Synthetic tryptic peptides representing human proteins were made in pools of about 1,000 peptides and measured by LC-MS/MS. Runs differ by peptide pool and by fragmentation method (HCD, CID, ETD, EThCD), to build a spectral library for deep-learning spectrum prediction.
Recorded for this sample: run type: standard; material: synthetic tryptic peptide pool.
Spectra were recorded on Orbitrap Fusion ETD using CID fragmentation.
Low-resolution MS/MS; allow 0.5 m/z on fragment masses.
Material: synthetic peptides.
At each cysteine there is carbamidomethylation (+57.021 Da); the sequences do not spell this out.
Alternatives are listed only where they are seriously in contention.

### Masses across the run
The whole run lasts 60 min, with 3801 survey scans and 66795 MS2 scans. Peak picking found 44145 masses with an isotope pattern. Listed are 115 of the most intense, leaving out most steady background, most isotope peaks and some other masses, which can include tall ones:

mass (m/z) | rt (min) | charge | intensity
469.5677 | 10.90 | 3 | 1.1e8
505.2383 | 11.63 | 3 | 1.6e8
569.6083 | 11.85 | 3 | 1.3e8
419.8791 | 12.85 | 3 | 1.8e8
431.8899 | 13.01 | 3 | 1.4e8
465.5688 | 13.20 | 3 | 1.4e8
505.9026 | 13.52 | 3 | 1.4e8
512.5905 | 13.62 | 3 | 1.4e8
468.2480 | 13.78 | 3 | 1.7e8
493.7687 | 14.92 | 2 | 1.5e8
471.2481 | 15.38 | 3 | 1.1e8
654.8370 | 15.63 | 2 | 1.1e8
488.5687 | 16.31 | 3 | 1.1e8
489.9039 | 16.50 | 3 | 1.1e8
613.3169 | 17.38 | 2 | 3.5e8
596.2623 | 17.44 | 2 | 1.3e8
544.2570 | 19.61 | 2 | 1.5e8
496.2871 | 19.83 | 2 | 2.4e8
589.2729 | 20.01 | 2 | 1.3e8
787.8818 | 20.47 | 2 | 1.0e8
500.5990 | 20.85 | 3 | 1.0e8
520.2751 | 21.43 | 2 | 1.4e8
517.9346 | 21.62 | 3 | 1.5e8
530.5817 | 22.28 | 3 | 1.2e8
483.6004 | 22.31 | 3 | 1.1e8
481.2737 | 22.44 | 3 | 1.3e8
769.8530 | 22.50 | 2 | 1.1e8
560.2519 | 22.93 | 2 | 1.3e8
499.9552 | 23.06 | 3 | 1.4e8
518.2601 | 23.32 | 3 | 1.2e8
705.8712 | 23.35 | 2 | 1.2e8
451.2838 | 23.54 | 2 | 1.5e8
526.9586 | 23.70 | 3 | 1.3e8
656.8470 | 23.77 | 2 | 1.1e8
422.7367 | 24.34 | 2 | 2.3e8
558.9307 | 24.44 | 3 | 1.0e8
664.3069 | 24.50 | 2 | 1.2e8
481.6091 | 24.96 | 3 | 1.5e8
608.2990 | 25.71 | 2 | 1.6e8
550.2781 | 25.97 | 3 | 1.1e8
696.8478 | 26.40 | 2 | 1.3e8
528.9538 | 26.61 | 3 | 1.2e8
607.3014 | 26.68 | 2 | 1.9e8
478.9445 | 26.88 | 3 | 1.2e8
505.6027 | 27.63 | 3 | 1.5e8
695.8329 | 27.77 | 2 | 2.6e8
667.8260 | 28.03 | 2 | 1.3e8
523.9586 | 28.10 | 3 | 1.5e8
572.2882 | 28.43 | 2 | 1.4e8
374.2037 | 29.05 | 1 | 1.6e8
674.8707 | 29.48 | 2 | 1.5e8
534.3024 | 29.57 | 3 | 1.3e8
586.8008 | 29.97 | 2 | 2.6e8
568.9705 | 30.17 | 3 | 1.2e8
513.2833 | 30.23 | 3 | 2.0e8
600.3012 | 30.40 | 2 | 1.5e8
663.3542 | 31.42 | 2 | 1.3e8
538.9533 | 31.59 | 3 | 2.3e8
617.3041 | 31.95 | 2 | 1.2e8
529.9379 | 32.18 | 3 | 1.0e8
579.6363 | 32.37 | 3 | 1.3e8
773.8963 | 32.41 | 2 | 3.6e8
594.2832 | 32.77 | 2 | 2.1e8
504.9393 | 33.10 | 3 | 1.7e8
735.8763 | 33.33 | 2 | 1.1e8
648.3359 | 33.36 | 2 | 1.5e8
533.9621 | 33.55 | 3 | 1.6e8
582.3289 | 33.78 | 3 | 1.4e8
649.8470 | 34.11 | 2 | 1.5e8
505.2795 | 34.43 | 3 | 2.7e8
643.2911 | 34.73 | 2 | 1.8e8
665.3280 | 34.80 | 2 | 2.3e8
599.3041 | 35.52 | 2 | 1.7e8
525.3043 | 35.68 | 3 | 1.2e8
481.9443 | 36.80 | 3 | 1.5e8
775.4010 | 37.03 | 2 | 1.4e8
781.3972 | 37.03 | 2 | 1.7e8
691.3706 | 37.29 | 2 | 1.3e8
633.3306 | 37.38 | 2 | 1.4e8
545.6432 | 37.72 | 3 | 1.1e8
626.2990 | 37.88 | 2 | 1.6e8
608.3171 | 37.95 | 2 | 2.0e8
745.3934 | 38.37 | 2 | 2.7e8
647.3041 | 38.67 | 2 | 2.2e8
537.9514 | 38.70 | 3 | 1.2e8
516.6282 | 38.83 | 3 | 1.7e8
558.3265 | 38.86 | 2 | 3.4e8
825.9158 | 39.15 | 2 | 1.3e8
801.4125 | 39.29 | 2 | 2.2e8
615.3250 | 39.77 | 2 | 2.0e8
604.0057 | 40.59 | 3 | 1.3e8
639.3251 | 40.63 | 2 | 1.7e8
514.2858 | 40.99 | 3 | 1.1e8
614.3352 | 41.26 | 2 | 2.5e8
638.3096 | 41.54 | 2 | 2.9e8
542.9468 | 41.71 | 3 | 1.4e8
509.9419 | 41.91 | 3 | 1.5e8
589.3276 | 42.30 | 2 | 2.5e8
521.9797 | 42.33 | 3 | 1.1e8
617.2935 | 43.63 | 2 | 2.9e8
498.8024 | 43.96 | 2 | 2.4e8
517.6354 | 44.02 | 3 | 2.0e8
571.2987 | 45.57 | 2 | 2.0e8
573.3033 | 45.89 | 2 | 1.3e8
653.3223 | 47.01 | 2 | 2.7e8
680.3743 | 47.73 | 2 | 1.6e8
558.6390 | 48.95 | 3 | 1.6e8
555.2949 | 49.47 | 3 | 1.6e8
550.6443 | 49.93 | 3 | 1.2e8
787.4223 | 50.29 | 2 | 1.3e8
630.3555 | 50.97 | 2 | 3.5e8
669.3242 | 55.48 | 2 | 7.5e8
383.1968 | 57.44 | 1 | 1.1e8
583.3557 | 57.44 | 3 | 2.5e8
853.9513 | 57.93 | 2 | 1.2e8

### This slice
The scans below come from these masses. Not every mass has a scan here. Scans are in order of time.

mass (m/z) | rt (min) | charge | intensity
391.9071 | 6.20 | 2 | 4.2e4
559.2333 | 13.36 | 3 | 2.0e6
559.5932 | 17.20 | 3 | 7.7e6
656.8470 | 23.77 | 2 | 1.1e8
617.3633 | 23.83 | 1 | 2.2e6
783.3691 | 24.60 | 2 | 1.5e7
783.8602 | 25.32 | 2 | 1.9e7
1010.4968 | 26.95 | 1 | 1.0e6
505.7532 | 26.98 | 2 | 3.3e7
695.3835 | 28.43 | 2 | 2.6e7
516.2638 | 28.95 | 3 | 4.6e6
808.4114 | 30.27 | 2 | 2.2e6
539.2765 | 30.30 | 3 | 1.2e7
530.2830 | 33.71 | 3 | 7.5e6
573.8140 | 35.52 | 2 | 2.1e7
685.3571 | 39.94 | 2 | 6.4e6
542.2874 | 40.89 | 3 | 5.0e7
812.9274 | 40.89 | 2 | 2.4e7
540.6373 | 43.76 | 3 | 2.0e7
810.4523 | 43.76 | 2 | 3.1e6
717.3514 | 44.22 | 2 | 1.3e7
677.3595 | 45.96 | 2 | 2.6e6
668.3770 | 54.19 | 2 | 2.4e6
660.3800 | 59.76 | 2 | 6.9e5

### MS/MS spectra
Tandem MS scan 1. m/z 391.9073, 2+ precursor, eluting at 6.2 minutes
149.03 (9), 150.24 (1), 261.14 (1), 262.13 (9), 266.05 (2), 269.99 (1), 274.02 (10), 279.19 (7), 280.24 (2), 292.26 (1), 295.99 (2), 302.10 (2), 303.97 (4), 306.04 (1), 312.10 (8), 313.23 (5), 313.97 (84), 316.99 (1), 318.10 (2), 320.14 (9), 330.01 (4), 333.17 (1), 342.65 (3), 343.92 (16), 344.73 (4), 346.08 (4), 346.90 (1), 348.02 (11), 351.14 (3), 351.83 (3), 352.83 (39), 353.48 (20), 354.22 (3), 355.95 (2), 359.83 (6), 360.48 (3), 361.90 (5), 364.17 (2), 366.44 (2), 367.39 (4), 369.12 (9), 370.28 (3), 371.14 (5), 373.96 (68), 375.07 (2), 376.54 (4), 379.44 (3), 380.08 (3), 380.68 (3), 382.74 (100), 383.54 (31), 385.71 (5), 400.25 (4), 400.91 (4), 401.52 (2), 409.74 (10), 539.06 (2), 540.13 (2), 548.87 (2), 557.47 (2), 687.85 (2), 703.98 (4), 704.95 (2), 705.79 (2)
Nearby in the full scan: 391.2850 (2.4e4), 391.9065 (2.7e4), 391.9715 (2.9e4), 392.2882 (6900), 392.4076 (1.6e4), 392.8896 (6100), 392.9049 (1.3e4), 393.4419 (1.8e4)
Best hit: none found

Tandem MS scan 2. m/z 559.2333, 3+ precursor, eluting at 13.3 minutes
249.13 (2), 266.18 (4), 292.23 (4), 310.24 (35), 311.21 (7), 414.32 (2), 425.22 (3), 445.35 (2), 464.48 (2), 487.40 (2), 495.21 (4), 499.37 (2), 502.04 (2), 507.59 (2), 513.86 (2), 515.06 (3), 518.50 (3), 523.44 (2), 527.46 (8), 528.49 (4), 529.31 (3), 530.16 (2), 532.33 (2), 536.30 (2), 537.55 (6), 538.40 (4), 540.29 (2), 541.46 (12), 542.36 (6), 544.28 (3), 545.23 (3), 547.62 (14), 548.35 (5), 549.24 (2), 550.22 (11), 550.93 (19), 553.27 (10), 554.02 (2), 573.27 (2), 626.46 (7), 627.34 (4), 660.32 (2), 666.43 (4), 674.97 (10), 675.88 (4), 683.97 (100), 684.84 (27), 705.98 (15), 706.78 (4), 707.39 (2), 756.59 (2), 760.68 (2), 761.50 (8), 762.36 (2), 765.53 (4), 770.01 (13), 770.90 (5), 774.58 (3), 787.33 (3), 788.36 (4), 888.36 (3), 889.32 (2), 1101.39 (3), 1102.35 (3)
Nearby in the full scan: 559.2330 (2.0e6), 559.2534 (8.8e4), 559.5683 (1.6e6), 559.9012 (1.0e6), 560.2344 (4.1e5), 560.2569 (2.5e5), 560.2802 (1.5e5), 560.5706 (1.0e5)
Best hit: HQFCSKTCSDDYK
Reliability: 0.99
Assigned peaks: 310.24 is y2 +YK | 425.22 is y3 +D | 540.29 is y4 +D | 787.33 is y6 +CS | 888.36 is y7 +T | 705.98 is y11++ | 770.01 is y12++ +Q | 266.18 is b2 +HQ | 573.27 is b4 +FC | 660.32 is b5 +S | 788.36 is b6 +K | 626.46 is b10++ | 683.97 is b11++ +D | 765.53 is b12++ +Y | 249.13 is b2-NH3 | 674.97 is b11-H2O++ | 553.27 is precursor-H2O+++

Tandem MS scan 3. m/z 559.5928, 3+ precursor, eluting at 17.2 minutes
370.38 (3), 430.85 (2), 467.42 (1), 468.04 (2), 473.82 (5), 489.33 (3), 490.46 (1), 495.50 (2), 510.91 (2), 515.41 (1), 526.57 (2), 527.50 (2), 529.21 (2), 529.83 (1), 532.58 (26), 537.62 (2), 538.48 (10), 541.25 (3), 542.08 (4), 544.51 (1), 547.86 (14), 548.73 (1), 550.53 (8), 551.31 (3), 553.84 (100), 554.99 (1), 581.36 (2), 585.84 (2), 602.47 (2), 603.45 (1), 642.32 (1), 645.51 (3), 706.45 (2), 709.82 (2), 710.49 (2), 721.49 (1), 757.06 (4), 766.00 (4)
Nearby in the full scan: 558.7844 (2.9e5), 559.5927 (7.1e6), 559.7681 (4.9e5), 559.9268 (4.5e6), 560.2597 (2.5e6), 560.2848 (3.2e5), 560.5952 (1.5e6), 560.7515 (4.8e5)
Best hit: EEEKM[Oxidation]CDHLISAAK
Reliability: 0.99
Assigned peaks: 489.33 is y5 | 370.38 is y7++ +HL | 581.36 is y10++ +M[Oxidation]CD | 645.51 is y11++ +K | 709.82 is y12++ +E | 538.48 is b8++ | 553.84 is precursor-H2O+++ | 490.46 is y5 M+1

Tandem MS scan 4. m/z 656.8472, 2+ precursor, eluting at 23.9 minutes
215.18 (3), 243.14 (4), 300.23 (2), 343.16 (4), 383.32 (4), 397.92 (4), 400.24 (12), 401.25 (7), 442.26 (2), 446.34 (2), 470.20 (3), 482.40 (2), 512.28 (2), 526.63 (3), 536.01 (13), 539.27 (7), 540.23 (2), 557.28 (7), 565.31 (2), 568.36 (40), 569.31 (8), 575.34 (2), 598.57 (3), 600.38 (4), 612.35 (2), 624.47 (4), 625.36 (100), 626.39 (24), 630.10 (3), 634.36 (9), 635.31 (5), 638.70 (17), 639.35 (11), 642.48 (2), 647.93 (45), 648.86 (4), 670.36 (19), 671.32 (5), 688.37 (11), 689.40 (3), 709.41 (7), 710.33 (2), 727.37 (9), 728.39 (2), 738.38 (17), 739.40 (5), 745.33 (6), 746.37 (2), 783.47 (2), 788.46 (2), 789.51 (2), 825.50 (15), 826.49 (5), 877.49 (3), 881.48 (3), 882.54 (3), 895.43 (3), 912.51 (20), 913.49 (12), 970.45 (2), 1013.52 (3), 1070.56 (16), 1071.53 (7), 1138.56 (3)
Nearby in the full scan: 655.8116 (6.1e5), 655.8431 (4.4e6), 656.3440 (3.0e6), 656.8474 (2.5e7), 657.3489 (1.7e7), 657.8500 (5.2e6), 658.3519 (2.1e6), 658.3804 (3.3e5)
Best hit: LEGTSSIGPAGPAR
Reliability: 0.99
Assigned peaks: 343.16 is y3 +PAR | 400.24 is y4 +G | 568.36 is y6 +PA | 625.36 is y7 +G | 738.38 is y8 +I | 825.50 is y9 +S | 912.51 is y10 +S | 1013.52 is y11 +T | 1070.56 is y12 +G | 536.01 is y12++ | 600.38 is y13++ +E | 243.14 is b2 +LE | 300.23 is b3 +G | 401.25 is b4 +T | 575.34 is b6 +SS | 688.37 is b7 +I | 745.33 is b8 +G | 913.49 is b10 +PA | 970.45 is b11 +G | 1138.56 is b13 +PA | 470.20 is b5-H2O | 557.28 is b6-H2O | 670.36 is b7-H2O | 727.37 is b8-H2O | 215.18 is a2 | 647.93 is precursor-H2O++ | 569.31 is y6 M+1 | 626.39 is y7 M+1 | 671.32 is b7-H2O M+1 | 689.40 is b7 M+1 | 728.39 is b8-H2O M+1 | 739.40 is y8 M+1 | 746.37 is b8 M+1 | 826.49 is y9 M+1 | 1071.53 is y12 M+1

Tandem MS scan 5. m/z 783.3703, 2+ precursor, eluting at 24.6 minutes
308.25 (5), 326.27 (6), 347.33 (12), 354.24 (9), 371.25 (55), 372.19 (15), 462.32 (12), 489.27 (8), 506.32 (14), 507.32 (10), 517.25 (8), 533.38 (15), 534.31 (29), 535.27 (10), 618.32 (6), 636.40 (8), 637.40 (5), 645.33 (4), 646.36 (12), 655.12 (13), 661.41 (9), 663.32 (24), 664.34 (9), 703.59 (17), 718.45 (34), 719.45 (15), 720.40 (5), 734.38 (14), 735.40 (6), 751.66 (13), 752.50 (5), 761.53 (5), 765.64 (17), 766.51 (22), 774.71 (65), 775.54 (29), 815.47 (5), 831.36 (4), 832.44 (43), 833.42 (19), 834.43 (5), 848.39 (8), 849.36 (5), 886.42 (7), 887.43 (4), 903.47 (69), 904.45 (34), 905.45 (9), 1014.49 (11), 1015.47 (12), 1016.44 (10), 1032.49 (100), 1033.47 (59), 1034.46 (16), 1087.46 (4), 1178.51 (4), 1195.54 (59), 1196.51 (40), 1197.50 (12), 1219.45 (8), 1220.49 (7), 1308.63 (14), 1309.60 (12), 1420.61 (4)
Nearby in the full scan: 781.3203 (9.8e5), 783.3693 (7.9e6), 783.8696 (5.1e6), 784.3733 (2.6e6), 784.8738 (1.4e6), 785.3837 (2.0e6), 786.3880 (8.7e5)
Best hit: CPLYEANGQADTVK
Reliability: 0.99
Assigned peaks: 347.33 is y3 +TVK | 462.32 is y4 +D | 533.38 is y5 +A | 661.41 is y6 +Q | 718.45 is y7 +G | 832.44 is y8 +N | 903.47 is y9 +A | 1032.49 is y10 +E | 1195.54 is y11 +Y | 1308.63 is y12 +L | 655.12 is y12++ | 703.59 is y13++ +P | 371.25 is b3 +CPL | 534.31 is b4 +Y | 663.32 is b5 +E | 734.38 is b6 +A | 848.39 is b7 +N | 905.45 is b8 +G | 1219.45 is b11 +QAD | 815.47 is y8-NH3 | 886.42 is y9-NH3 | 1014.49 is y10-H2O | 1178.51 is y11-NH3 | 645.33 is b5-H2O | 831.36 is b7-NH3 | 1087.46 is b10-NH3 | 506.32 is a4 | 517.25 is b4-NH3 or y10++ | 1015.47 is b9-H2O or y10-NH3 | 774.71 is precursor-H2O++ | 372.19 is b3 M+1 | 535.27 is b4 M+1 | 664.34 is b5 M+1 | 719.45 is y7 M+1 | 735.40 is b6 M+1 | 833.42 is y8 M+1 | 849.36 is b7 M+1 | 904.45 is y9 M+1 | 1196.51 is y11 M+1 | 1220.49 is b11 M+1 | 1309.60 is y12 M+1

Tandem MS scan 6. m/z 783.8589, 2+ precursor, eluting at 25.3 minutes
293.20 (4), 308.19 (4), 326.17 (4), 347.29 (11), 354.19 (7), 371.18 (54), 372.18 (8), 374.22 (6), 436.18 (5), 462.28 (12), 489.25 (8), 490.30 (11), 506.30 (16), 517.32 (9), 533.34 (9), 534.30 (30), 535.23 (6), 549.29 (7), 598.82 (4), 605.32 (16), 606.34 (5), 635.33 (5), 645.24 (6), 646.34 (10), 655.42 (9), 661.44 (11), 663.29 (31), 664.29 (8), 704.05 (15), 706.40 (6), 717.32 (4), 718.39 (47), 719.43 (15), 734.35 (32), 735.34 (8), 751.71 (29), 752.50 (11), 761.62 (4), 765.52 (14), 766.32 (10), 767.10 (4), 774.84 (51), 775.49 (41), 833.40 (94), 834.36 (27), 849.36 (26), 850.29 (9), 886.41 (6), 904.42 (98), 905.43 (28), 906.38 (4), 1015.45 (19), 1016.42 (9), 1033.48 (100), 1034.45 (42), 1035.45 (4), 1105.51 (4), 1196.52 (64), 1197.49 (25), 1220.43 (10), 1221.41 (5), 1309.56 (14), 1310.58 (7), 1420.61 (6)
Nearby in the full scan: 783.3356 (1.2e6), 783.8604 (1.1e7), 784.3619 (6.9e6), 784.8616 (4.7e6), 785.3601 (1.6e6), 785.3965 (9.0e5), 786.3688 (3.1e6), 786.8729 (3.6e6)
Against scan 5, this peptide measures about 0.98 Da heavier. Shared peaks include scan 5's b6, y3, y4, y5, y6, y7, y12++ and y13++.
Best hit: CPLYEAN[Deamidated]GQADTVK
Reliability: 0.99
Assigned peaks: 347.29 is y3 +TVK | 462.28 is y4 +D | 533.34 is y5 +A | 661.44 is y6 +Q | 718.39 is y7 +G | 833.40 is y8 +N[Deamidated] | 904.42 is y9 +A | 1033.48 is y10 +E | 517.32 is y10++ | 1196.52 is y11 +Y | 598.82 is y11++ | 1309.56 is y12 +L | 655.42 is y12++ | 704.05 is y13++ +P | 371.18 is b3 +CPL | 534.30 is b4 +Y | 663.29 is b5 +E | 734.35 is b6 +A | 849.36 is b7 +N[Deamidated] | 906.38 is b8 +G | 1105.51 is b10 +QA | 1220.43 is b11 +D | 1420.61 is b13 +TV | 886.41 is y9-H2O | 1015.45 is y10-H2O | 354.19 is b3-NH3 | 645.24 is b5-H2O | 717.32 is b6-NH3 | 506.30 is a4 | 635.33 is a5 | 706.40 is a6 | 646.34 is y12-H2O++ or b5-NH3 | 774.84 is precursor-H2O++ | 372.18 is b3 M+1 | 535.23 is b4 M+1 | 664.29 is b5 M+1 | 719.43 is y7 M+1 | 735.34 is b6 M+1 | 834.36 is y8 M+1 | 850.29 is b7 M+1 | 905.43 is y9 M+1 | 1197.49 is y11 M+1 | 1221.41 is b11 M+1 | 1310.58 is y12 M+1

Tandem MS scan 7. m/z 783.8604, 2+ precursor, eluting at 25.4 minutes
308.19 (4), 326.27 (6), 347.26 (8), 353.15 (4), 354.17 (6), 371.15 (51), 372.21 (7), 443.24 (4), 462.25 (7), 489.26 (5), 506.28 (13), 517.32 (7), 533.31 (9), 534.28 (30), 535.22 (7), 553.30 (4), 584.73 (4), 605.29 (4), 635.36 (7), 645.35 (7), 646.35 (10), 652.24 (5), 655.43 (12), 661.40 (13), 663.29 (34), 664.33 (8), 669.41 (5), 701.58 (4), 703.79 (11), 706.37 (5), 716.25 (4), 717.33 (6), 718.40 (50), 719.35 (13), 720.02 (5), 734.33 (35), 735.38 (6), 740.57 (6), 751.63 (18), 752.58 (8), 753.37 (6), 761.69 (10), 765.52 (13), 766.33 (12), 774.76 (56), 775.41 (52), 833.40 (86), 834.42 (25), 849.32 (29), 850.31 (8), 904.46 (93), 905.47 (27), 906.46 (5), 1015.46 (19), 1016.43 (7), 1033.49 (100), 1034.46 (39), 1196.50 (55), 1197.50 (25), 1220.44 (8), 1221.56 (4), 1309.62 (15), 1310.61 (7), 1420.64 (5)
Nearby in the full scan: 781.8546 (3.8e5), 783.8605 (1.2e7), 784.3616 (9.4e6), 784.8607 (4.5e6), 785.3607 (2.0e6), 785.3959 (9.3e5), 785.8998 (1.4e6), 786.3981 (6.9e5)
The same precursor as scan 6 and at about the same time. The peaks in common include scan 6's y7, y8, y9, y10, y11, y12, y12++ and y13++.
Best hit: CPLYEAN[Deamidated]GQADTVK
Reliability: 0.99
Assigned peaks: 347.26 is y3 +TVK | 462.25 is y4 +D | 533.31 is y5 +A | 661.40 is y6 +Q | 718.40 is y7 +G | 833.40 is y8 +N[Deamidated] | 904.46 is y9 +A | 1033.49 is y10 +E | 1196.50 is y11 +Y | 1309.62 is y12 +L | 655.43 is y12++ | 703.79 is y13++ +P | 371.15 is b3 +CPL | 534.28 is b4 +Y | 663.29 is b5 +E | 734.33 is b6 +A | 849.32 is b7 +N[Deamidated] | 1220.44 is b11 | 1420.64 is b13 +TV | 1015.46 is y10-H2O | 353.15 is b3-H2O | 354.17 is b3-NH3 | 645.35 is b5-H2O | 716.25 is b6-H2O | 717.33 is b6-NH3 | 506.28 is a4 | 635.36 is a5 | 706.37 is a6 | 646.35 is y12-H2O++ or b5-NH3 | 774.76 is precursor-H2O++ | 372.21 is b3 M+1 | 535.22 is b4 M+1 | 664.33 is b5 M+1 | 719.35 is y7 M+1 | 735.38 is b6 M+1 | 834.42 is y8 M+1 | 850.31 is b7 M+1 | 905.47 is y9 M+1 | 1197.50 is y11 M+1 | 1221.56 is b11 M+1 | 1310.61 is y12 M+1

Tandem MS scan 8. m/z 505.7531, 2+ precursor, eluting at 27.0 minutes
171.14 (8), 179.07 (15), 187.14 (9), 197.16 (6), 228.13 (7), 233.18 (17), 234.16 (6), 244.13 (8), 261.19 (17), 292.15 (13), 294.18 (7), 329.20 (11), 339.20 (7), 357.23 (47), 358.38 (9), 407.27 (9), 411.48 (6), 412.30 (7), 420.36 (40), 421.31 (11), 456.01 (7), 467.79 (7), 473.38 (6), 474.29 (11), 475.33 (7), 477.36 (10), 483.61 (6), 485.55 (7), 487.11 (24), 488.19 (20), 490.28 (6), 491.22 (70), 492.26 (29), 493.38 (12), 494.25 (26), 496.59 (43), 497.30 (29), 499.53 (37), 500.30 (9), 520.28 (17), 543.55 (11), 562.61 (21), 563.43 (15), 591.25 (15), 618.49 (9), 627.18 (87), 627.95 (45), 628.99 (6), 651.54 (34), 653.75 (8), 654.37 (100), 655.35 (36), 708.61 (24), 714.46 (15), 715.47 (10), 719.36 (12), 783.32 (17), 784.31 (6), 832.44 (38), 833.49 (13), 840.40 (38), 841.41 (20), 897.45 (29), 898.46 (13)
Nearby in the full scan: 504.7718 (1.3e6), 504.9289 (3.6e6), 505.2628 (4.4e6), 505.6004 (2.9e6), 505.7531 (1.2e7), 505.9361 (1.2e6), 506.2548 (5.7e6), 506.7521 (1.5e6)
Best hit: LGGEYAKLC
Reliability: 0.99
Assigned peaks: 179.07 is y1 +C | 292.15 is y2 +L | 420.36 is y3 +K | 491.22 is y4 +A | 654.37 is y5 +Y | 783.32 is y6 +E | 840.40 is y7 +G | 897.45 is y8 +G | 171.14 is b2 +LG | 228.13 is b3 +G | 357.23 is b4 +E | 520.28 is b5 +Y | 591.25 is b6 +A | 719.36 is b7 +K | 832.44 is b8 +L | 473.38 is y4-H2O | 474.29 is y4-NH3 | 339.20 is b4-H2O | 329.20 is a4 | 496.59 is precursor-H2O++ | 358.38 is b4 M+1 | 421.31 is y3 M+1 | 492.26 is y4 M+1 | 655.35 is y5 M+1 | 784.31 is y6 M+1 | 833.49 is b8 M+1 | 841.41 is y7 M+1 | 898.46 is y8 M+1

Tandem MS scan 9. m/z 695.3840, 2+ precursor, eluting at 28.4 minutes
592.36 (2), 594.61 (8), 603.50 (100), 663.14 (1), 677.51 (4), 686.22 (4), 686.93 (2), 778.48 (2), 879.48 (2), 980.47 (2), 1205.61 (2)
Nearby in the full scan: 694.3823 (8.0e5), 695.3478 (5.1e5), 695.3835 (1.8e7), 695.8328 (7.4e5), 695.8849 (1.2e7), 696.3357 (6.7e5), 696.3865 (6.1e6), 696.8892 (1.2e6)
Best hit: ALPQTTSVSASSLK
Reliability: 0.90
Assigned peaks: 592.36 is y6 | 778.48 is y8 +SV | 879.48 is y9 +T | 1205.61 is y12 +PQT | 603.50 is y12++

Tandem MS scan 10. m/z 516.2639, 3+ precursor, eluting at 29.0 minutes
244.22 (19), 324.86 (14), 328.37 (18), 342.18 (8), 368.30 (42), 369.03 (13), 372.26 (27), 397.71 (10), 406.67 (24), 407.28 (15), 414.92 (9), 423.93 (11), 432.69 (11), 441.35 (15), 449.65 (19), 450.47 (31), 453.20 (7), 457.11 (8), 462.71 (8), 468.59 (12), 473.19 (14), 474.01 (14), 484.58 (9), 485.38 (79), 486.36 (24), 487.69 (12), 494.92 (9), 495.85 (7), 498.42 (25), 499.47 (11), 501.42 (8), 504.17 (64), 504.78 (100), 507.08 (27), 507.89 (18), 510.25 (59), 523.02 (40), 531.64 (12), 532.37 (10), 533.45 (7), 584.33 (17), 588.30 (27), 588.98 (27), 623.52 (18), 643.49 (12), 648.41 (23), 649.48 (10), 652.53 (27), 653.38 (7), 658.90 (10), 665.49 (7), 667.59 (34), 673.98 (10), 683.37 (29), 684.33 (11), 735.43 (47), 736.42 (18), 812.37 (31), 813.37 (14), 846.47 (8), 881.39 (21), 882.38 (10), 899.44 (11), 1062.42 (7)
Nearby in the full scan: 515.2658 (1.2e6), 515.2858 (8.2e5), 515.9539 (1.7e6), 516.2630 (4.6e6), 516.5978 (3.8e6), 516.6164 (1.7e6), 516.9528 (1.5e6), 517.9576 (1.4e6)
Best hit: EATGKD[Dehydrated]VESYLQPK
Reliability: 0.60
Other possibilities: EAT[Dehydrated]GKDVESYLQPK, probability 0.15; EATGKDVE[Dehydrated]SYLQPK, probability 0.10
Positional isomers that this scan does not fully resolve.
Assigned peaks for the first candidate: 244.22 is y2 +PK | 372.26 is y3 +Q | 485.38 is y4 +L | 648.41 is y5 +Y | 324.86 is y5++ | 735.43 is y6 +S | 368.30 is y6++ | 432.69 is y7++ +E | 623.52 is y11++ | 673.98 is y12++ +T | 584.33 is b6 | 683.37 is b7 +V | 342.18 is b7++ | 812.37 is b8 +E | 406.67 is b8++ | 899.44 is b9 +S | 450.47 is b9++ | 1062.42 is b10 +Y | 588.30 is b11++ +L | 652.53 is b12++ +Q | 846.47 is y7-H2O | 881.39 is b9-H2O | 441.35 is b9-H2O++ | 643.49 is b12-H2O++ | 510.25 is precursor-H2O+++ | 486.36 is y4 M+1 | 649.48 is y5 M+1 | 684.33 is b7 M+1 | 736.42 is y6 M+1 | 813.37 is b8 M+1 | 882.38 is b9-H2O M+1

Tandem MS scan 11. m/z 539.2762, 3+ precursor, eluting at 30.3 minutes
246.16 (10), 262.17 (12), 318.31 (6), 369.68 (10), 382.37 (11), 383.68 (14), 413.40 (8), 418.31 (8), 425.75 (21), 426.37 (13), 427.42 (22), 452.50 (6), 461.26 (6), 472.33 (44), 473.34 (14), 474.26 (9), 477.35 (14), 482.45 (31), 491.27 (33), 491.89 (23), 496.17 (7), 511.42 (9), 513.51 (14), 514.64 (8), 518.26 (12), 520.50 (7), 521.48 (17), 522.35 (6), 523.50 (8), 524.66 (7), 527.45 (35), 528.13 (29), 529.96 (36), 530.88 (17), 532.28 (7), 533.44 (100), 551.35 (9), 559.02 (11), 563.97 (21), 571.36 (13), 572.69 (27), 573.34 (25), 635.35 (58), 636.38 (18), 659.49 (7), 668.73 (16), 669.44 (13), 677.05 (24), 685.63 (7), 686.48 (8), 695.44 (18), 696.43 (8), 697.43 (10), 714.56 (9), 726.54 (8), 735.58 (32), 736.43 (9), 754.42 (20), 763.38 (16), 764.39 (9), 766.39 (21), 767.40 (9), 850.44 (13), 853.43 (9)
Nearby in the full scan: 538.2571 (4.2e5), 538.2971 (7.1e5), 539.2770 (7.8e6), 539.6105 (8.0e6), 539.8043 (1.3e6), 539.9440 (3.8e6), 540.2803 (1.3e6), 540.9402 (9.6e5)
Best hit: LRDFYASQYPEVK
Reliability: 0.99
Assigned peaks: 246.16 is y2 +VK | 472.33 is y4 +PE | 635.35 is y5 +Y | 318.31 is y5++ | 763.38 is y6 +Q | 382.37 is y6++ | 850.44 is y7 +S | 425.75 is y7++ | 461.26 is y8++ +A | 532.28 is b4 | 695.44 is b5 +Y | 766.39 is b6 +A | 383.68 is b6++ | 853.43 is b7 +S | 427.42 is b7++ | 491.27 is b8++ +Q | 572.69 is b9++ +Y | 735.58 is b12++ +PEV | 482.45 is b8-H2O++ | 563.97 is b9-H2O++ | 726.54 is b12-H2O++ | 533.44 is precursor-H2O+++ | 473.34 is y4 M+1 | 636.38 is y5 M+1 | 696.43 is b5 M+1 | 764.39 is y6 M+1 | 767.40 is b6 M+1

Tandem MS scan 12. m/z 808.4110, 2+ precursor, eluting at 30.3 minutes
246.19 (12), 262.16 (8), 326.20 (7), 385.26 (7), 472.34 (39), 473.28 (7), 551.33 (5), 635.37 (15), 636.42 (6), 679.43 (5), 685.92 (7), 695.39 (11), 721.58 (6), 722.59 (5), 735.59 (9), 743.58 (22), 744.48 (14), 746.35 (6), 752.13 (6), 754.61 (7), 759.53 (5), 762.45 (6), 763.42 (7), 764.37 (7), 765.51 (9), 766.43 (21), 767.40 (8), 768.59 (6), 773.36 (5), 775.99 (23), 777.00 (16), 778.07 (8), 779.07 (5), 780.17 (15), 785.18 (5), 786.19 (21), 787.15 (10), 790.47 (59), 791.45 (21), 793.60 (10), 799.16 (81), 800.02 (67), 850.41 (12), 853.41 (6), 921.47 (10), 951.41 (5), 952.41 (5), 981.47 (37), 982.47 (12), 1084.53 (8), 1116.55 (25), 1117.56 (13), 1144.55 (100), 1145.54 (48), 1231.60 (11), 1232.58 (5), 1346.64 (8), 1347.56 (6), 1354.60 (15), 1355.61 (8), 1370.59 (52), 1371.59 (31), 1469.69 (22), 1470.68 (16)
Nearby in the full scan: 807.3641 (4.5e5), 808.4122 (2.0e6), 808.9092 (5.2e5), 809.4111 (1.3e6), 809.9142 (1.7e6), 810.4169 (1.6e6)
The same neutral mass as scan 11, at another charge and at about the same time. Shared peaks include scan 11's b6, b7, b12++, y2, y4, y5, y6 and y7.
Best hit: LRDFYASQYPEVK
Reliability: 0.99
Assigned peaks: 246.19 is y2 +VK | 472.34 is y4 +PE | 635.37 is y5 +Y | 763.42 is y6 +Q | 850.41 is y7 +S | 921.47 is y8 +A | 1084.53 is y9 +Y | 1231.60 is y10 +F | 1346.64 is y11 +D | 752.13 is y12++ +R | 385.26 is b3 +LRD | 695.39 is b5 +FY | 766.43 is b6 +A | 853.41 is b7 +S | 981.47 is b8 +Q | 1144.55 is b9 +Y | 1370.59 is b11 +PE | 685.92 is b11++ | 1469.69 is b12 +V | 735.59 is b12++ | 746.35 is y6-NH3 | 1116.55 is a9 | 799.16 is precursor-H2O++ | 473.28 is y4 M+1 | 636.42 is y5 M+1 | 767.40 is b6 M+1 | 982.47 is b8 M+1 | 1145.54 is b9 M+1 | 1232.58 is y10 M+1 | 1347.56 is y11 M+1 | 1371.59 is b11 M+1 | 1470.68 is b12 M+1

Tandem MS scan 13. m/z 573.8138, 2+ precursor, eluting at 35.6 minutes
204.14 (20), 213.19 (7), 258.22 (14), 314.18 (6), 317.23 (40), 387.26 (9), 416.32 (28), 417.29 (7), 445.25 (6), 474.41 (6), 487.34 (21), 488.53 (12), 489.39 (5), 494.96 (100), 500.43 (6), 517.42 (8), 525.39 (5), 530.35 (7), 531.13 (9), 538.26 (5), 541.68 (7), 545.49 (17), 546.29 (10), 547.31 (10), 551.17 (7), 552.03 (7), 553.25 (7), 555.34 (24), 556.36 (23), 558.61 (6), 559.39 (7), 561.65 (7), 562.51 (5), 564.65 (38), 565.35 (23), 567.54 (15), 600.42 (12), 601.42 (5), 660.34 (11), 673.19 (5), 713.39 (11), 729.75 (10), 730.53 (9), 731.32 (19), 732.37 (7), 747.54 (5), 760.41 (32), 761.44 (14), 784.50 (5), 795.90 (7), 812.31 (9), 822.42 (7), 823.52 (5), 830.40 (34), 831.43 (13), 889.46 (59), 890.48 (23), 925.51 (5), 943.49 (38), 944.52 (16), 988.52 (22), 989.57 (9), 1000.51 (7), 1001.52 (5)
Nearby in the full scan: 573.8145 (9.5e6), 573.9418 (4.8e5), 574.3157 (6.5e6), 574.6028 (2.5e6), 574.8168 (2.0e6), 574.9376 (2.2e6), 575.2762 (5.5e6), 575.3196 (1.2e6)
Best hit: SAVECIAVLGK
Reliability: 0.99
Assigned peaks: 204.14 is y2 +GK | 317.23 is y3 +L | 416.32 is y4 +V | 487.34 is y5 +A | 600.42 is y6 +I | 760.41 is y7 +C | 889.46 is y8 +E | 445.25 is y8++ | 988.52 is y9 +V | 494.96 is y9++ | 530.35 is y10++ +A | 258.22 is b3 +SAV | 387.26 is b4 +E | 547.31 is b5 +C | 660.34 is b6 +I | 731.32 is b7 +A | 830.40 is b8 +V | 943.49 is b9 +L | 1000.51 is b10 +G | 713.39 is b7-H2O | 812.31 is b8-H2O | 925.51 is b9-H2O | 564.65 is precursor-H2O++ | 417.29 is y4 M+1 | 601.42 is y6 M+1 | 732.37 is b7 M+1 | 761.44 is y7 M+1 | 831.43 is b8 M+1 | 890.48 is y8 M+1 | 944.52 is b9 M+1 | 989.57 is y9 M+1 | 1001.52 is b10 M+1

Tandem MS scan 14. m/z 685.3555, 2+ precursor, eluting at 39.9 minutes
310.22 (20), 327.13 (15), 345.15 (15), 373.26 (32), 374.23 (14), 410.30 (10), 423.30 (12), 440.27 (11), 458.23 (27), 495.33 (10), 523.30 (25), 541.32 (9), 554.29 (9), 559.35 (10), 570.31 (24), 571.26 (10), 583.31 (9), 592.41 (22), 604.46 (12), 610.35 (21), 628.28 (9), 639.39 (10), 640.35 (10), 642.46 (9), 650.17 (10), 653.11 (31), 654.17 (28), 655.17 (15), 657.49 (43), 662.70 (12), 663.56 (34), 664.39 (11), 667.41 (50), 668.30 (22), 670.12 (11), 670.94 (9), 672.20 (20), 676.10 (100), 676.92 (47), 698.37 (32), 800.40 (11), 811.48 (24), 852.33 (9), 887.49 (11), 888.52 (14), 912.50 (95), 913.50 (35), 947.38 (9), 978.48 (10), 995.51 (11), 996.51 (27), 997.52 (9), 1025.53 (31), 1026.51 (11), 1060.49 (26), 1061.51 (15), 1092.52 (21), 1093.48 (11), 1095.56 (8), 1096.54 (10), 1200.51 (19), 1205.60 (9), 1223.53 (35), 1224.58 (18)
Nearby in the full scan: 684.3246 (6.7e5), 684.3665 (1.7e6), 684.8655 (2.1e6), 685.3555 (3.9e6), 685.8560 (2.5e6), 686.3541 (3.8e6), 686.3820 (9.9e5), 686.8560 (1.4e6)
Best hit: DASAITLQM[Oxidation]LYK
Reliability: 0.99
Assigned peaks: 310.22 is y2 +YK | 423.30 is y3 +L | 570.31 is y4 +M[Oxidation] | 698.37 is y5 +Q | 811.48 is y6 +L | 912.50 is y7 +T | 1025.53 is y8 +I | 1096.54 is y9 +A | 592.41 is y10++ +S | 345.15 is b4 | 458.23 is b5 +I | 559.35 is b6 +T | 800.40 is b8 +LQ | 947.38 is b9 +M[Oxidation] | 1060.49 is b10 +L | 1223.53 is b11 +Y | 327.13 is b4-H2O | 440.27 is b5-H2O | 541.32 is b6-H2O | 1205.60 is b11-H2O | 676.10 is precursor-H2O++ | 571.26 is y4 M+1 | 913.50 is y7 M+1 | 1026.51 is y8 M+1 | 1061.51 is b10 M+1 | 1224.58 is b11 M+1

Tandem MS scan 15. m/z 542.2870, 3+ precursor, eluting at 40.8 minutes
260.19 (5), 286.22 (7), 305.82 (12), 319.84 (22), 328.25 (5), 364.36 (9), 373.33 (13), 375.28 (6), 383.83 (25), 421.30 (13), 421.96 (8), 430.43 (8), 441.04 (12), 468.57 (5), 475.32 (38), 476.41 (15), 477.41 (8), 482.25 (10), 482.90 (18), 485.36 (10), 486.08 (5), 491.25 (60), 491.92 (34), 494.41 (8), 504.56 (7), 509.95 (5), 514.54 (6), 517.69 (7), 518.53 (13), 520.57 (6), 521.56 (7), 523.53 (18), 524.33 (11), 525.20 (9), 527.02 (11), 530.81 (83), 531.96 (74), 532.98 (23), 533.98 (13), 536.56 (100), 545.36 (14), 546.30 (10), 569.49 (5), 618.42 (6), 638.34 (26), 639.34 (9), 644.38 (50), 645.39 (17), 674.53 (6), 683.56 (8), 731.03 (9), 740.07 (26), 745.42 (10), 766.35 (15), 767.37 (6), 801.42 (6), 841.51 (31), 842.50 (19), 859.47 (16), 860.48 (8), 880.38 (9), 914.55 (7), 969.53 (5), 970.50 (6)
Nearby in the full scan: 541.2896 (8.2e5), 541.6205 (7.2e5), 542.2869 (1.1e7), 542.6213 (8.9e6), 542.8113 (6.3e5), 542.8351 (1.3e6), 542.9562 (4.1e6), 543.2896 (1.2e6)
Best hit: RGNFYQNTVGDLLK
Reliability: 0.99
Assigned peaks: 260.19 is y2 +LK | 373.33 is y3 +L | 545.36 is y5 +GD | 644.38 is y6 +V | 745.42 is y7 +T | 859.47 is y8 +N | 430.43 is y8++ | 494.41 is y9++ +Q | 328.25 is b3 +RGN | 475.32 is b4 +F | 638.34 is b5 +Y | 319.84 is b5++ | 766.35 is b6 +Q | 383.83 is b6++ | 880.38 is b7 +N | 441.04 is b7++ | 491.25 is b8++ +T | 569.49 is b10++ +VG | 683.56 is b12++ +DL | 740.07 is b13++ +L | 364.36 is y7-H2O++ | 421.30 is y8-H2O++ | 969.53 is y9-H2O | 970.50 is y9-NH3 | 482.25 is b8-H2O++ | 731.03 is b13-H2O++ | 536.56 is precursor-H2O+++ | 476.41 is b4 M+1 | 639.34 is b5 M+1 | 645.39 is y6 M+1 | 767.37 is b6 M+1 | 860.48 is y8 M+1

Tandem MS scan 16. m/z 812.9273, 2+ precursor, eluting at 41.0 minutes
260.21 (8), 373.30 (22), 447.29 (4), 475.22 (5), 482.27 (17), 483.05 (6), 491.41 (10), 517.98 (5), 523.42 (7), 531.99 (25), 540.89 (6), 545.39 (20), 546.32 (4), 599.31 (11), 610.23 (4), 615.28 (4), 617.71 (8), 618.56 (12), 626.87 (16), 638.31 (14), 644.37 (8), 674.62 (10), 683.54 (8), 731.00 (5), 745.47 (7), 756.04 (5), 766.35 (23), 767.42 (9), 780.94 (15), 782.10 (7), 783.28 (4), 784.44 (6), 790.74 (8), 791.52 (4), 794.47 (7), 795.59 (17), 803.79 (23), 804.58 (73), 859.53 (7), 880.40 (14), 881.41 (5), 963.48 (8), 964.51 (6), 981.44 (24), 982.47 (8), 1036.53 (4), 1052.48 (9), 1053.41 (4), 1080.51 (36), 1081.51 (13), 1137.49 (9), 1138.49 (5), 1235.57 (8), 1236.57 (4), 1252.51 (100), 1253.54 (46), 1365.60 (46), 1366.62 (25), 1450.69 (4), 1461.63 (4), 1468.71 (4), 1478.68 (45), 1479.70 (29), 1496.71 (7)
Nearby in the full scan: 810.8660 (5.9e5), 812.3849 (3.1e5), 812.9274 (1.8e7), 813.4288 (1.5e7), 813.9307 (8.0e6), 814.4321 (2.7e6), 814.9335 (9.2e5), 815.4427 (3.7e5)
The same neutral mass as scan 15, in a different charge state and at about the same time. Shared peaks include that scan's b8++, b12++, y2, y3, y5, y6, y7 and y8.
Best hit: RGNFYQNTVGDLLK
Reliability: 0.99
Assigned peaks: 260.21 is y2 +LK | 373.30 is y3 +L | 545.39 is y5 +GD | 644.37 is y6 +V | 745.47 is y7 +T | 859.53 is y8 +N | 1468.71 is y13 | 475.22 is b4 | 638.31 is b5 +Y | 766.35 is b6 +Q | 880.40 is b7 +N | 981.44 is b8 +T | 491.41 is b8++ | 1080.51 is b9 +V | 1137.49 is b10 +G | 1252.51 is b11 +D | 626.87 is b11++ | 1365.60 is b12 +L | 683.54 is b12++ | 1478.68 is b13 +L | 963.48 is b8-H2O | 1235.57 is b11-NH3 | 1461.63 is b13-NH3 | 447.29 is a4 | 610.23 is a5 | 1052.48 is a9 | 803.79 is precursor-H2O++ | 546.32 is y5 M+1 | 767.42 is b6 M+1 | 881.41 is b7 M+1 | 982.47 is b8 M+1 | 1081.51 is b9 M+1 | 1138.49 is b10 M+1 | 1236.57 is b11-NH3 M+1 | 1253.54 is b11 M+1 | 1366.62 is b12 M+1 | 1479.70 is b13 M+1

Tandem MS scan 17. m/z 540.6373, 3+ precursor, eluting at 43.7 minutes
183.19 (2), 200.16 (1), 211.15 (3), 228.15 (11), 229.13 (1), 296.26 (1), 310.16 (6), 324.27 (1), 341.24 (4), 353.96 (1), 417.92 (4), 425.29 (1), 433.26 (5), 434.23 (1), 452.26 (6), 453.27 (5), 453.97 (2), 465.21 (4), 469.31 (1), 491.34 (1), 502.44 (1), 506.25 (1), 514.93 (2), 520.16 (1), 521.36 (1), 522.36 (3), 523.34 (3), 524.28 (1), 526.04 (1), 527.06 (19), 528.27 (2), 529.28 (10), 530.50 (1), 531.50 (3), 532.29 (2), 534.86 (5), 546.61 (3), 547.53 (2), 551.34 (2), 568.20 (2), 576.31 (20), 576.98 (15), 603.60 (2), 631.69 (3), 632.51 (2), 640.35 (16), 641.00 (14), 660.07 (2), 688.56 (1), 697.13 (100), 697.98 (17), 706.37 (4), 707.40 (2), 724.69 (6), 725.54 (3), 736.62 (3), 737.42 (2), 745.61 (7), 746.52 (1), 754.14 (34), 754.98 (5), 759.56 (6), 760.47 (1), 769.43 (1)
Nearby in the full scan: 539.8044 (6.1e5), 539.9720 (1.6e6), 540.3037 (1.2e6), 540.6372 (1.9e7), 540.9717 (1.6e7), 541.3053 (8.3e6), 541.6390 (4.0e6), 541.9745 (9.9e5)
Best hit: LNLQVFAKCLAQSK
Reliability: 0.99
Assigned peaks: 433.26 is y4 | 706.37 is y6 +CL | 417.92 is y7++ +K | 527.06 is y9++ +FA | 576.31 is y10++ +V | 640.35 is y11++ +Q | 697.13 is y12++ +L | 754.14 is y13++ +N | 228.15 is b2 +LN | 341.24 is b3 +L | 211.15 is b2-NH3 | 452.26 is b4-NH3 | 551.34 is b5-NH3 | 434.23 is y4 M+1 | 707.40 is y6 M+1

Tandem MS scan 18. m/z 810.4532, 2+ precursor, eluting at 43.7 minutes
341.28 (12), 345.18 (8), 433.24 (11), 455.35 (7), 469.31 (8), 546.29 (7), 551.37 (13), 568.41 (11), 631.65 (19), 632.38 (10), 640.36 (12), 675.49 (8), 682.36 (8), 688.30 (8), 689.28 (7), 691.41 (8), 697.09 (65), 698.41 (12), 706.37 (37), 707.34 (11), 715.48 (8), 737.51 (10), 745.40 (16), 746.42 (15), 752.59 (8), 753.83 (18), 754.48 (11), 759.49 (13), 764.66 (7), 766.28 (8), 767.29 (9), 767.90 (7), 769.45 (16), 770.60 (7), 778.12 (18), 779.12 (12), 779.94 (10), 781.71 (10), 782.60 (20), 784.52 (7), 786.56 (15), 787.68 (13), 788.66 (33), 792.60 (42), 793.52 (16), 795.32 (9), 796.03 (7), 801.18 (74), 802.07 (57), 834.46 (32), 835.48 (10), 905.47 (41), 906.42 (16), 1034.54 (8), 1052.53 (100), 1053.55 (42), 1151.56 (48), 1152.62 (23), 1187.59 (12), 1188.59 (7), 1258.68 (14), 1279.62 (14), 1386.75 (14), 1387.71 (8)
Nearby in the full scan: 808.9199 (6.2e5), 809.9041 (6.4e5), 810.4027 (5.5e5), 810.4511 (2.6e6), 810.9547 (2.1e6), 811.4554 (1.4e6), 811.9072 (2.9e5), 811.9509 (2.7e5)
Same neutral mass as scan 17, in a different charge state and at about the same time. Recurring here: that scan's b3, y4, y6, y11++, y12++ and y13++.
Best hit: LNLQVFAKCLAQSK
Reliability: 0.99
Assigned peaks: 433.24 is y4 | 546.29 is y5 +L | 706.37 is y6 +C | 834.46 is y7 +K | 905.47 is y8 +A | 1052.53 is y9 +F | 1151.56 is y10 +V | 1279.62 is y11 +Q | 640.36 is y11++ | 697.09 is y12++ +L | 753.83 is y13++ +N | 341.28 is b3 +LNL | 469.31 is b4 +Q | 568.41 is b5 +V | 715.48 is b6 +F | 786.56 is b7 +A | 1187.59 is b10 +KCL | 1258.68 is b11 +A | 1386.75 is b12 +Q | 737.51 is b13++ +S | 345.18 is y3-NH3 | 688.30 is y6-H2O | 1034.54 is y9-H2O | 551.37 is b5-NH3 | 698.41 is b6-NH3 | 769.45 is b7-NH3 | 801.18 is precursor-H2O++ | 707.34 is y6 M+1 | 770.60 is b7-NH3 M+1 | 835.48 is y7 M+1 | 906.42 is y8 M+1 | 1053.55 is y9 M+1 | 1152.62 is y10 M+1 | 1188.59 is b10 M+1 | 1387.71 is b12 M+1

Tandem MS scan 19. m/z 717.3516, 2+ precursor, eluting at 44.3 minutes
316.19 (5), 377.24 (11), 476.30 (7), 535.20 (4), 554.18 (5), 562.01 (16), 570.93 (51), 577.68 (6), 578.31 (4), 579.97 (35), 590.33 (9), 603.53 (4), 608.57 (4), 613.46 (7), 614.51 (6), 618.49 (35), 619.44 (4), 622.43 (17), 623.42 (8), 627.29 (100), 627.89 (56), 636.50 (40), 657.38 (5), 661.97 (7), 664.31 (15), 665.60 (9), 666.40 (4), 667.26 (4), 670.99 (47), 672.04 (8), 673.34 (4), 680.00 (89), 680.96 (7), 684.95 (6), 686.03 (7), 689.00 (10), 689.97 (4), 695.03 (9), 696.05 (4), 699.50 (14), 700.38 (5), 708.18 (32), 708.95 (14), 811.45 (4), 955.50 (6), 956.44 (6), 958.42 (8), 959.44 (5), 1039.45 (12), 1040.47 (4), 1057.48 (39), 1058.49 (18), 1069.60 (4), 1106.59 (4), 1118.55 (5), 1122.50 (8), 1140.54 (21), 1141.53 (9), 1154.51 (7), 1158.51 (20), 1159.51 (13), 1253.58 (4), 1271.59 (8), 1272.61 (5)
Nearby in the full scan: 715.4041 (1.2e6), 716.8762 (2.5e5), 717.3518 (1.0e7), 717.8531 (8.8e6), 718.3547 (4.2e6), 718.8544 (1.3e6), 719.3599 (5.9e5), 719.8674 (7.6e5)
Best hit: EGEYGKFFVTISG
Reliability: 0.99
Assigned peaks: 377.24 is y4 | 476.30 is y5 +V | 955.50 is y9 | 1118.55 is y10 +Y | 316.19 is b3 +EGE | 664.31 is b6 +YGK | 811.45 is b7 +F | 958.42 is b8 +F | 1057.48 is b9 +V | 1158.51 is b10 +T | 579.97 is b10++ | 1271.59 is b11 +I | 636.50 is b11++ | 680.00 is b12++ +S | 1039.45 is b9-H2O | 1140.54 is b10-H2O | 1253.58 is b11-H2O | 708.18 is precursor-H2O++ | 959.44 is b8 M+1 | 1058.49 is b9 M+1 | 1159.51 is b10 M+1 | 1272.61 is b11 M+1

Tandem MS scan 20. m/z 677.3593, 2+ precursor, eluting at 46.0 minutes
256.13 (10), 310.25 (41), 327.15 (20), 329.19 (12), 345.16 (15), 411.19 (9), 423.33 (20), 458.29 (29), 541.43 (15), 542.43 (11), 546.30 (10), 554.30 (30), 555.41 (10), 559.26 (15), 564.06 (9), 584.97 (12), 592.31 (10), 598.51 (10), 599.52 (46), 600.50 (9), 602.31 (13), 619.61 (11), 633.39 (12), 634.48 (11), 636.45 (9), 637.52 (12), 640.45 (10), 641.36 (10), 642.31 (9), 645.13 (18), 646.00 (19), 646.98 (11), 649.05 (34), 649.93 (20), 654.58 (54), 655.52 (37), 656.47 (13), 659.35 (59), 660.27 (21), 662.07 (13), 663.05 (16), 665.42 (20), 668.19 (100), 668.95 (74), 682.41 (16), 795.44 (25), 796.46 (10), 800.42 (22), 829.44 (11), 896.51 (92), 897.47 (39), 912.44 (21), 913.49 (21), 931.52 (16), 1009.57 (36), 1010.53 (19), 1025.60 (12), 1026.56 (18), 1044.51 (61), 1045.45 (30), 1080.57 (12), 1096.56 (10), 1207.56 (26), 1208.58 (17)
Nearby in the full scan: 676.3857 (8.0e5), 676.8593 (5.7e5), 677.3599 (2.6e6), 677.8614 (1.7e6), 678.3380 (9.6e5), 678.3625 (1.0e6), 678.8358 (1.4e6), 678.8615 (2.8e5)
Relative to scan 14, the neutral mass is about 15.99 Da lighter. The peaks in common include that scan's b4, b5, b6, b8, y2 and y3. Moved by the same mass: scan 14's b9 to 931.52, b10 to 1044.51, b11 to 1207.56, y4 to 554.30, y5 to 682.41.
Best hit: DASAITLQMLYK
Reliability: 0.99
Assigned peaks: 310.25 is y2 +YK | 423.33 is y3 +L | 554.30 is y4 +M | 682.41 is y5 +Q | 795.44 is y6 +L | 896.51 is y7 +T | 1009.57 is y8 +I | 1080.57 is y9 +A | 345.16 is b4 | 458.29 is b5 +I | 559.26 is b6 +T | 800.42 is b8 +LQ | 931.52 is b9 +M | 1044.51 is b10 +L | 1207.56 is b11 +Y | 256.13 is b3-H2O | 327.15 is b4-H2O | 1026.56 is b10-H2O | 668.19 is precursor-H2O++ | 555.41 is y4 M+1 | 796.46 is y6 M+1 | 897.47 is y7 M+1 | 1010.53 is y8 M+1 | 1045.45 is b10 M+1 | 1208.58 is b11 M+1

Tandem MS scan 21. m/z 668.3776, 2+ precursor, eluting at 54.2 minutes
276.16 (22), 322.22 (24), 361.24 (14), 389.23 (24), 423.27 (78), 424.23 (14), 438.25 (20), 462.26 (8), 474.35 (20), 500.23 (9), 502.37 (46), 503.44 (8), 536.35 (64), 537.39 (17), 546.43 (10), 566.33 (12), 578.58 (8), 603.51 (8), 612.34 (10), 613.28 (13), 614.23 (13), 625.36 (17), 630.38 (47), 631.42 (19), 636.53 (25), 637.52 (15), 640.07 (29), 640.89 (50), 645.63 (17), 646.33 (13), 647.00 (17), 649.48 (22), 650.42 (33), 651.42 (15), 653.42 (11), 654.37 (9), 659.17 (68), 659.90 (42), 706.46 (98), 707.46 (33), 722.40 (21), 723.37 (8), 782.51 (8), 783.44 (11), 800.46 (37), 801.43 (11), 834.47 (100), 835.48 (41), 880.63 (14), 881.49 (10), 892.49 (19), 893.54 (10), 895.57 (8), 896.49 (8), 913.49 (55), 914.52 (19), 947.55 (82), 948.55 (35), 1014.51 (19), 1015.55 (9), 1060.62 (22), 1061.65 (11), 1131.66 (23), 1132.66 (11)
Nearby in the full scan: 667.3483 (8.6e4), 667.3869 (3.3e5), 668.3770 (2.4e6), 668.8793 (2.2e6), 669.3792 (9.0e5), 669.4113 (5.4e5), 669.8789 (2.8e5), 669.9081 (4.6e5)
Best hit: GM[Oxidation]ALLQGLLTFR
Reliability: 0.99
Assigned peaks: 322.22 is y2 +FR | 423.27 is y3 +T | 536.35 is y4 +L | 649.48 is y5 +L | 706.46 is y6 +G | 834.47 is y7 +Q | 947.55 is y8 +L | 1060.62 is y9 +L | 1131.66 is y10 +A | 566.33 is y10++ | 640.07 is y11++ +M[Oxidation] | 276.16 is b3 +GM[Oxidation]A | 389.23 is b4 +L | 502.37 is b5 +L | 630.38 is b6 +Q | 800.46 is b8 +GL | 913.49 is b9 +L | 1014.51 is b10 +T | 612.34 is b6-H2O | 613.28 is b6-NH3 | 782.51 is b8-H2O | 783.44 is b8-NH3 | 895.57 is b9-H2O | 896.49 is b9-NH3 | 361.24 is a4 | 474.35 is a5 or y8++ | 659.17 is precursor-H2O++ | 424.23 is y3 M+1 | 503.44 is b5 M+1 | 537.39 is y4 M+1 | 707.46 is y6 M+1 | 801.43 is b8 M+1 | 835.48 is y7 M+1 | 914.52 is b9 M+1 | 948.55 is y8 M+1 | 1015.55 is b10 M+1 | 1061.65 is y9 M+1 | 1132.66 is y10 M+1

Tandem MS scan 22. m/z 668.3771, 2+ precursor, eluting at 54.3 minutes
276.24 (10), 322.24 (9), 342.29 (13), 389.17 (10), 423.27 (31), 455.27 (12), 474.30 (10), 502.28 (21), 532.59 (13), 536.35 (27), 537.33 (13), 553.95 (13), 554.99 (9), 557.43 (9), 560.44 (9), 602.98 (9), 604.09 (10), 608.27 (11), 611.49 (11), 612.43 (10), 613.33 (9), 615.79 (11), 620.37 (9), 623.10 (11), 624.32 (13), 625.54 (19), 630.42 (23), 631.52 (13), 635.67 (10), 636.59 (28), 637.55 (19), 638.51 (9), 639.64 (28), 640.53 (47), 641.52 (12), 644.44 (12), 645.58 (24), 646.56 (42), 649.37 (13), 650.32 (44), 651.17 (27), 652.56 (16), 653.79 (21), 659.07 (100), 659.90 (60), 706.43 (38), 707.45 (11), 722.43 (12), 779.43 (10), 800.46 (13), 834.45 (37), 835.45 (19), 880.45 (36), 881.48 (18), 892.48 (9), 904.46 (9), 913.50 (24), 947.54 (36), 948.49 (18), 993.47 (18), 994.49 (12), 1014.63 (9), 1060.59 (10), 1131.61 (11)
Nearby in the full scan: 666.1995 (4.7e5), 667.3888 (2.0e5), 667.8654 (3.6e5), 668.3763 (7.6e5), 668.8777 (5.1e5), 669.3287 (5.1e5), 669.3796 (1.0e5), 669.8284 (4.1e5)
Same precursor as scan 21 and at about the same time. The peaks in common include that scan's y3, y4, y5, y6, y7, y8, y9 and y10.
Best hit: GM[Oxidation]ALLQGLLTFR
Reliability: 0.99
Assigned peaks: 322.24 is y2 +FR | 423.27 is y3 +T | 536.35 is y4 +L | 649.37 is y5 +L | 706.43 is y6 +G | 834.45 is y7 +Q | 947.54 is y8 +L | 1060.59 is y9 +L | 1131.61 is y10 +A | 276.24 is b3 +GM[Oxidation]A | 389.17 is b4 +L | 502.28 is b5 +L | 630.42 is b6 +Q | 800.46 is b8 +GL | 913.50 is b9 +L | 1014.63 is b10 +T | 474.30 is a5 or y8++ | 659.07 is precursor-H2O++ | 537.33 is y4 M+1 | 707.45 is y6 M+1 | 835.45 is y7 M+1 | 948.49 is y8 M+1

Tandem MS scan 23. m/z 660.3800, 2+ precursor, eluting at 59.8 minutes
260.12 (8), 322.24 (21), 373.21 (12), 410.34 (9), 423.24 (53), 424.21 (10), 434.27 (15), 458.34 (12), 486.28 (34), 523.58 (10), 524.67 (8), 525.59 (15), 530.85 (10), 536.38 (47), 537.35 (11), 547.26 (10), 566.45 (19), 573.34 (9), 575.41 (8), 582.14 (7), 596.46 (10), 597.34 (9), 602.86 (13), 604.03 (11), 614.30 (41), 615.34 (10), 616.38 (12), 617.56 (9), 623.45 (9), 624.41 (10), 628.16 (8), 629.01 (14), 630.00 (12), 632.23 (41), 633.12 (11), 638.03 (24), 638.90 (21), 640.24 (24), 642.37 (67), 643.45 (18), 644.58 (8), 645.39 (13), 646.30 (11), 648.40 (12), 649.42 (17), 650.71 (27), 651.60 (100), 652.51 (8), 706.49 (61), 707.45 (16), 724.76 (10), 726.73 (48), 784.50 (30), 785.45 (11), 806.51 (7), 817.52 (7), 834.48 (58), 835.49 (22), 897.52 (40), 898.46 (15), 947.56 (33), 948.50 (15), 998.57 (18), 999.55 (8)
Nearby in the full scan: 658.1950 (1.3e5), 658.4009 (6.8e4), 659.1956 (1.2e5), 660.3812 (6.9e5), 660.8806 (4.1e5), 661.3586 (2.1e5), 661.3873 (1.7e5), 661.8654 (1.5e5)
Against scan 22, this peptide measures about 15.99 Da lighter. Recurring here: scan 22's y2, y3, y4, y5, y6, y7 and y8. Moved by the same mass: scan 22's b3 to 260.12, b4 to 373.21, b5 to 486.28, b6 to 614.30, b8 to 784.50.
Best hit: GMALLQGLLTFR
Reliability: 0.99
Assigned peaks: 322.24 is y2 +FR | 423.24 is y3 +T | 536.38 is y4 +L | 649.42 is y5 +L | 706.49 is y6 +G | 834.48 is y7 +Q | 947.56 is y8 +L | 530.85 is y9++ +L | 566.45 is y10++ +A | 632.23 is y11++ +M | 260.12 is b3 +GMA | 373.21 is b4 +L | 486.28 is b5 +L | 614.30 is b6 +Q | 784.50 is b8 +GL | 897.52 is b9 +L | 998.57 is b10 +T | 817.52 is y7-NH3 | 458.34 is a5 | 651.60 is precursor-H2O++ | 424.21 is y3 M+1 | 537.35 is y4 M+1 | 615.34 is b6 M+1 | 707.45 is y6 M+1 | 785.45 is b8 M+1 | 835.49 is y7 M+1 | 898.46 is b9 M+1 | 948.50 is y8 M+1 | 999.55 is b10 M+1

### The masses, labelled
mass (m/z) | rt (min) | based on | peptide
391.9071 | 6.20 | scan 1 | unknown
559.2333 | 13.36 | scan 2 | HQFCSKTCSDDYK
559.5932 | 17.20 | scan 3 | EEEKM[Oxidation]CDHLISAAK
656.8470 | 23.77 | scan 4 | LEGTSSIGPAGPAR
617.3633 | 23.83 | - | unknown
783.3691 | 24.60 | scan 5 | CPLYEANGQADTVK
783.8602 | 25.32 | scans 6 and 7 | CPLYEAN[Deamidated]GQADTVK
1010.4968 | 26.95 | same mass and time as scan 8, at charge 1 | LGGEYAKLC
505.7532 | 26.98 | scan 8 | LGGEYAKLC
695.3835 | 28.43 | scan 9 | ALPQTTSVSASSLK
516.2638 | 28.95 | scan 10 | EATGKD[Dehydrated]VESYLQPK (site uncertain)
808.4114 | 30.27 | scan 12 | LRDFYASQYPEVK
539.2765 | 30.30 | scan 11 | LRDFYASQYPEVK
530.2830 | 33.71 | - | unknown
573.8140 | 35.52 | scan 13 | SAVECIAVLGK
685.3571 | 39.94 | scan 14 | DASAITLQM[Oxidation]LYK
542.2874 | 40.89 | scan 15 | RGNFYQNTVGDLLK
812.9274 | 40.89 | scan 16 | RGNFYQNTVGDLLK
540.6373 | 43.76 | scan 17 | LNLQVFAKCLAQSK
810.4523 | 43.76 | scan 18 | LNLQVFAKCLAQSK
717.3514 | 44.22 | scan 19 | EGEYGKFFVTISG
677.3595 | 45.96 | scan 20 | DASAITLQMLYK
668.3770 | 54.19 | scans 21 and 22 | GM[Oxidation]ALLQGLLTFR
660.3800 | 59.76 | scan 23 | GMALLQGLLTFR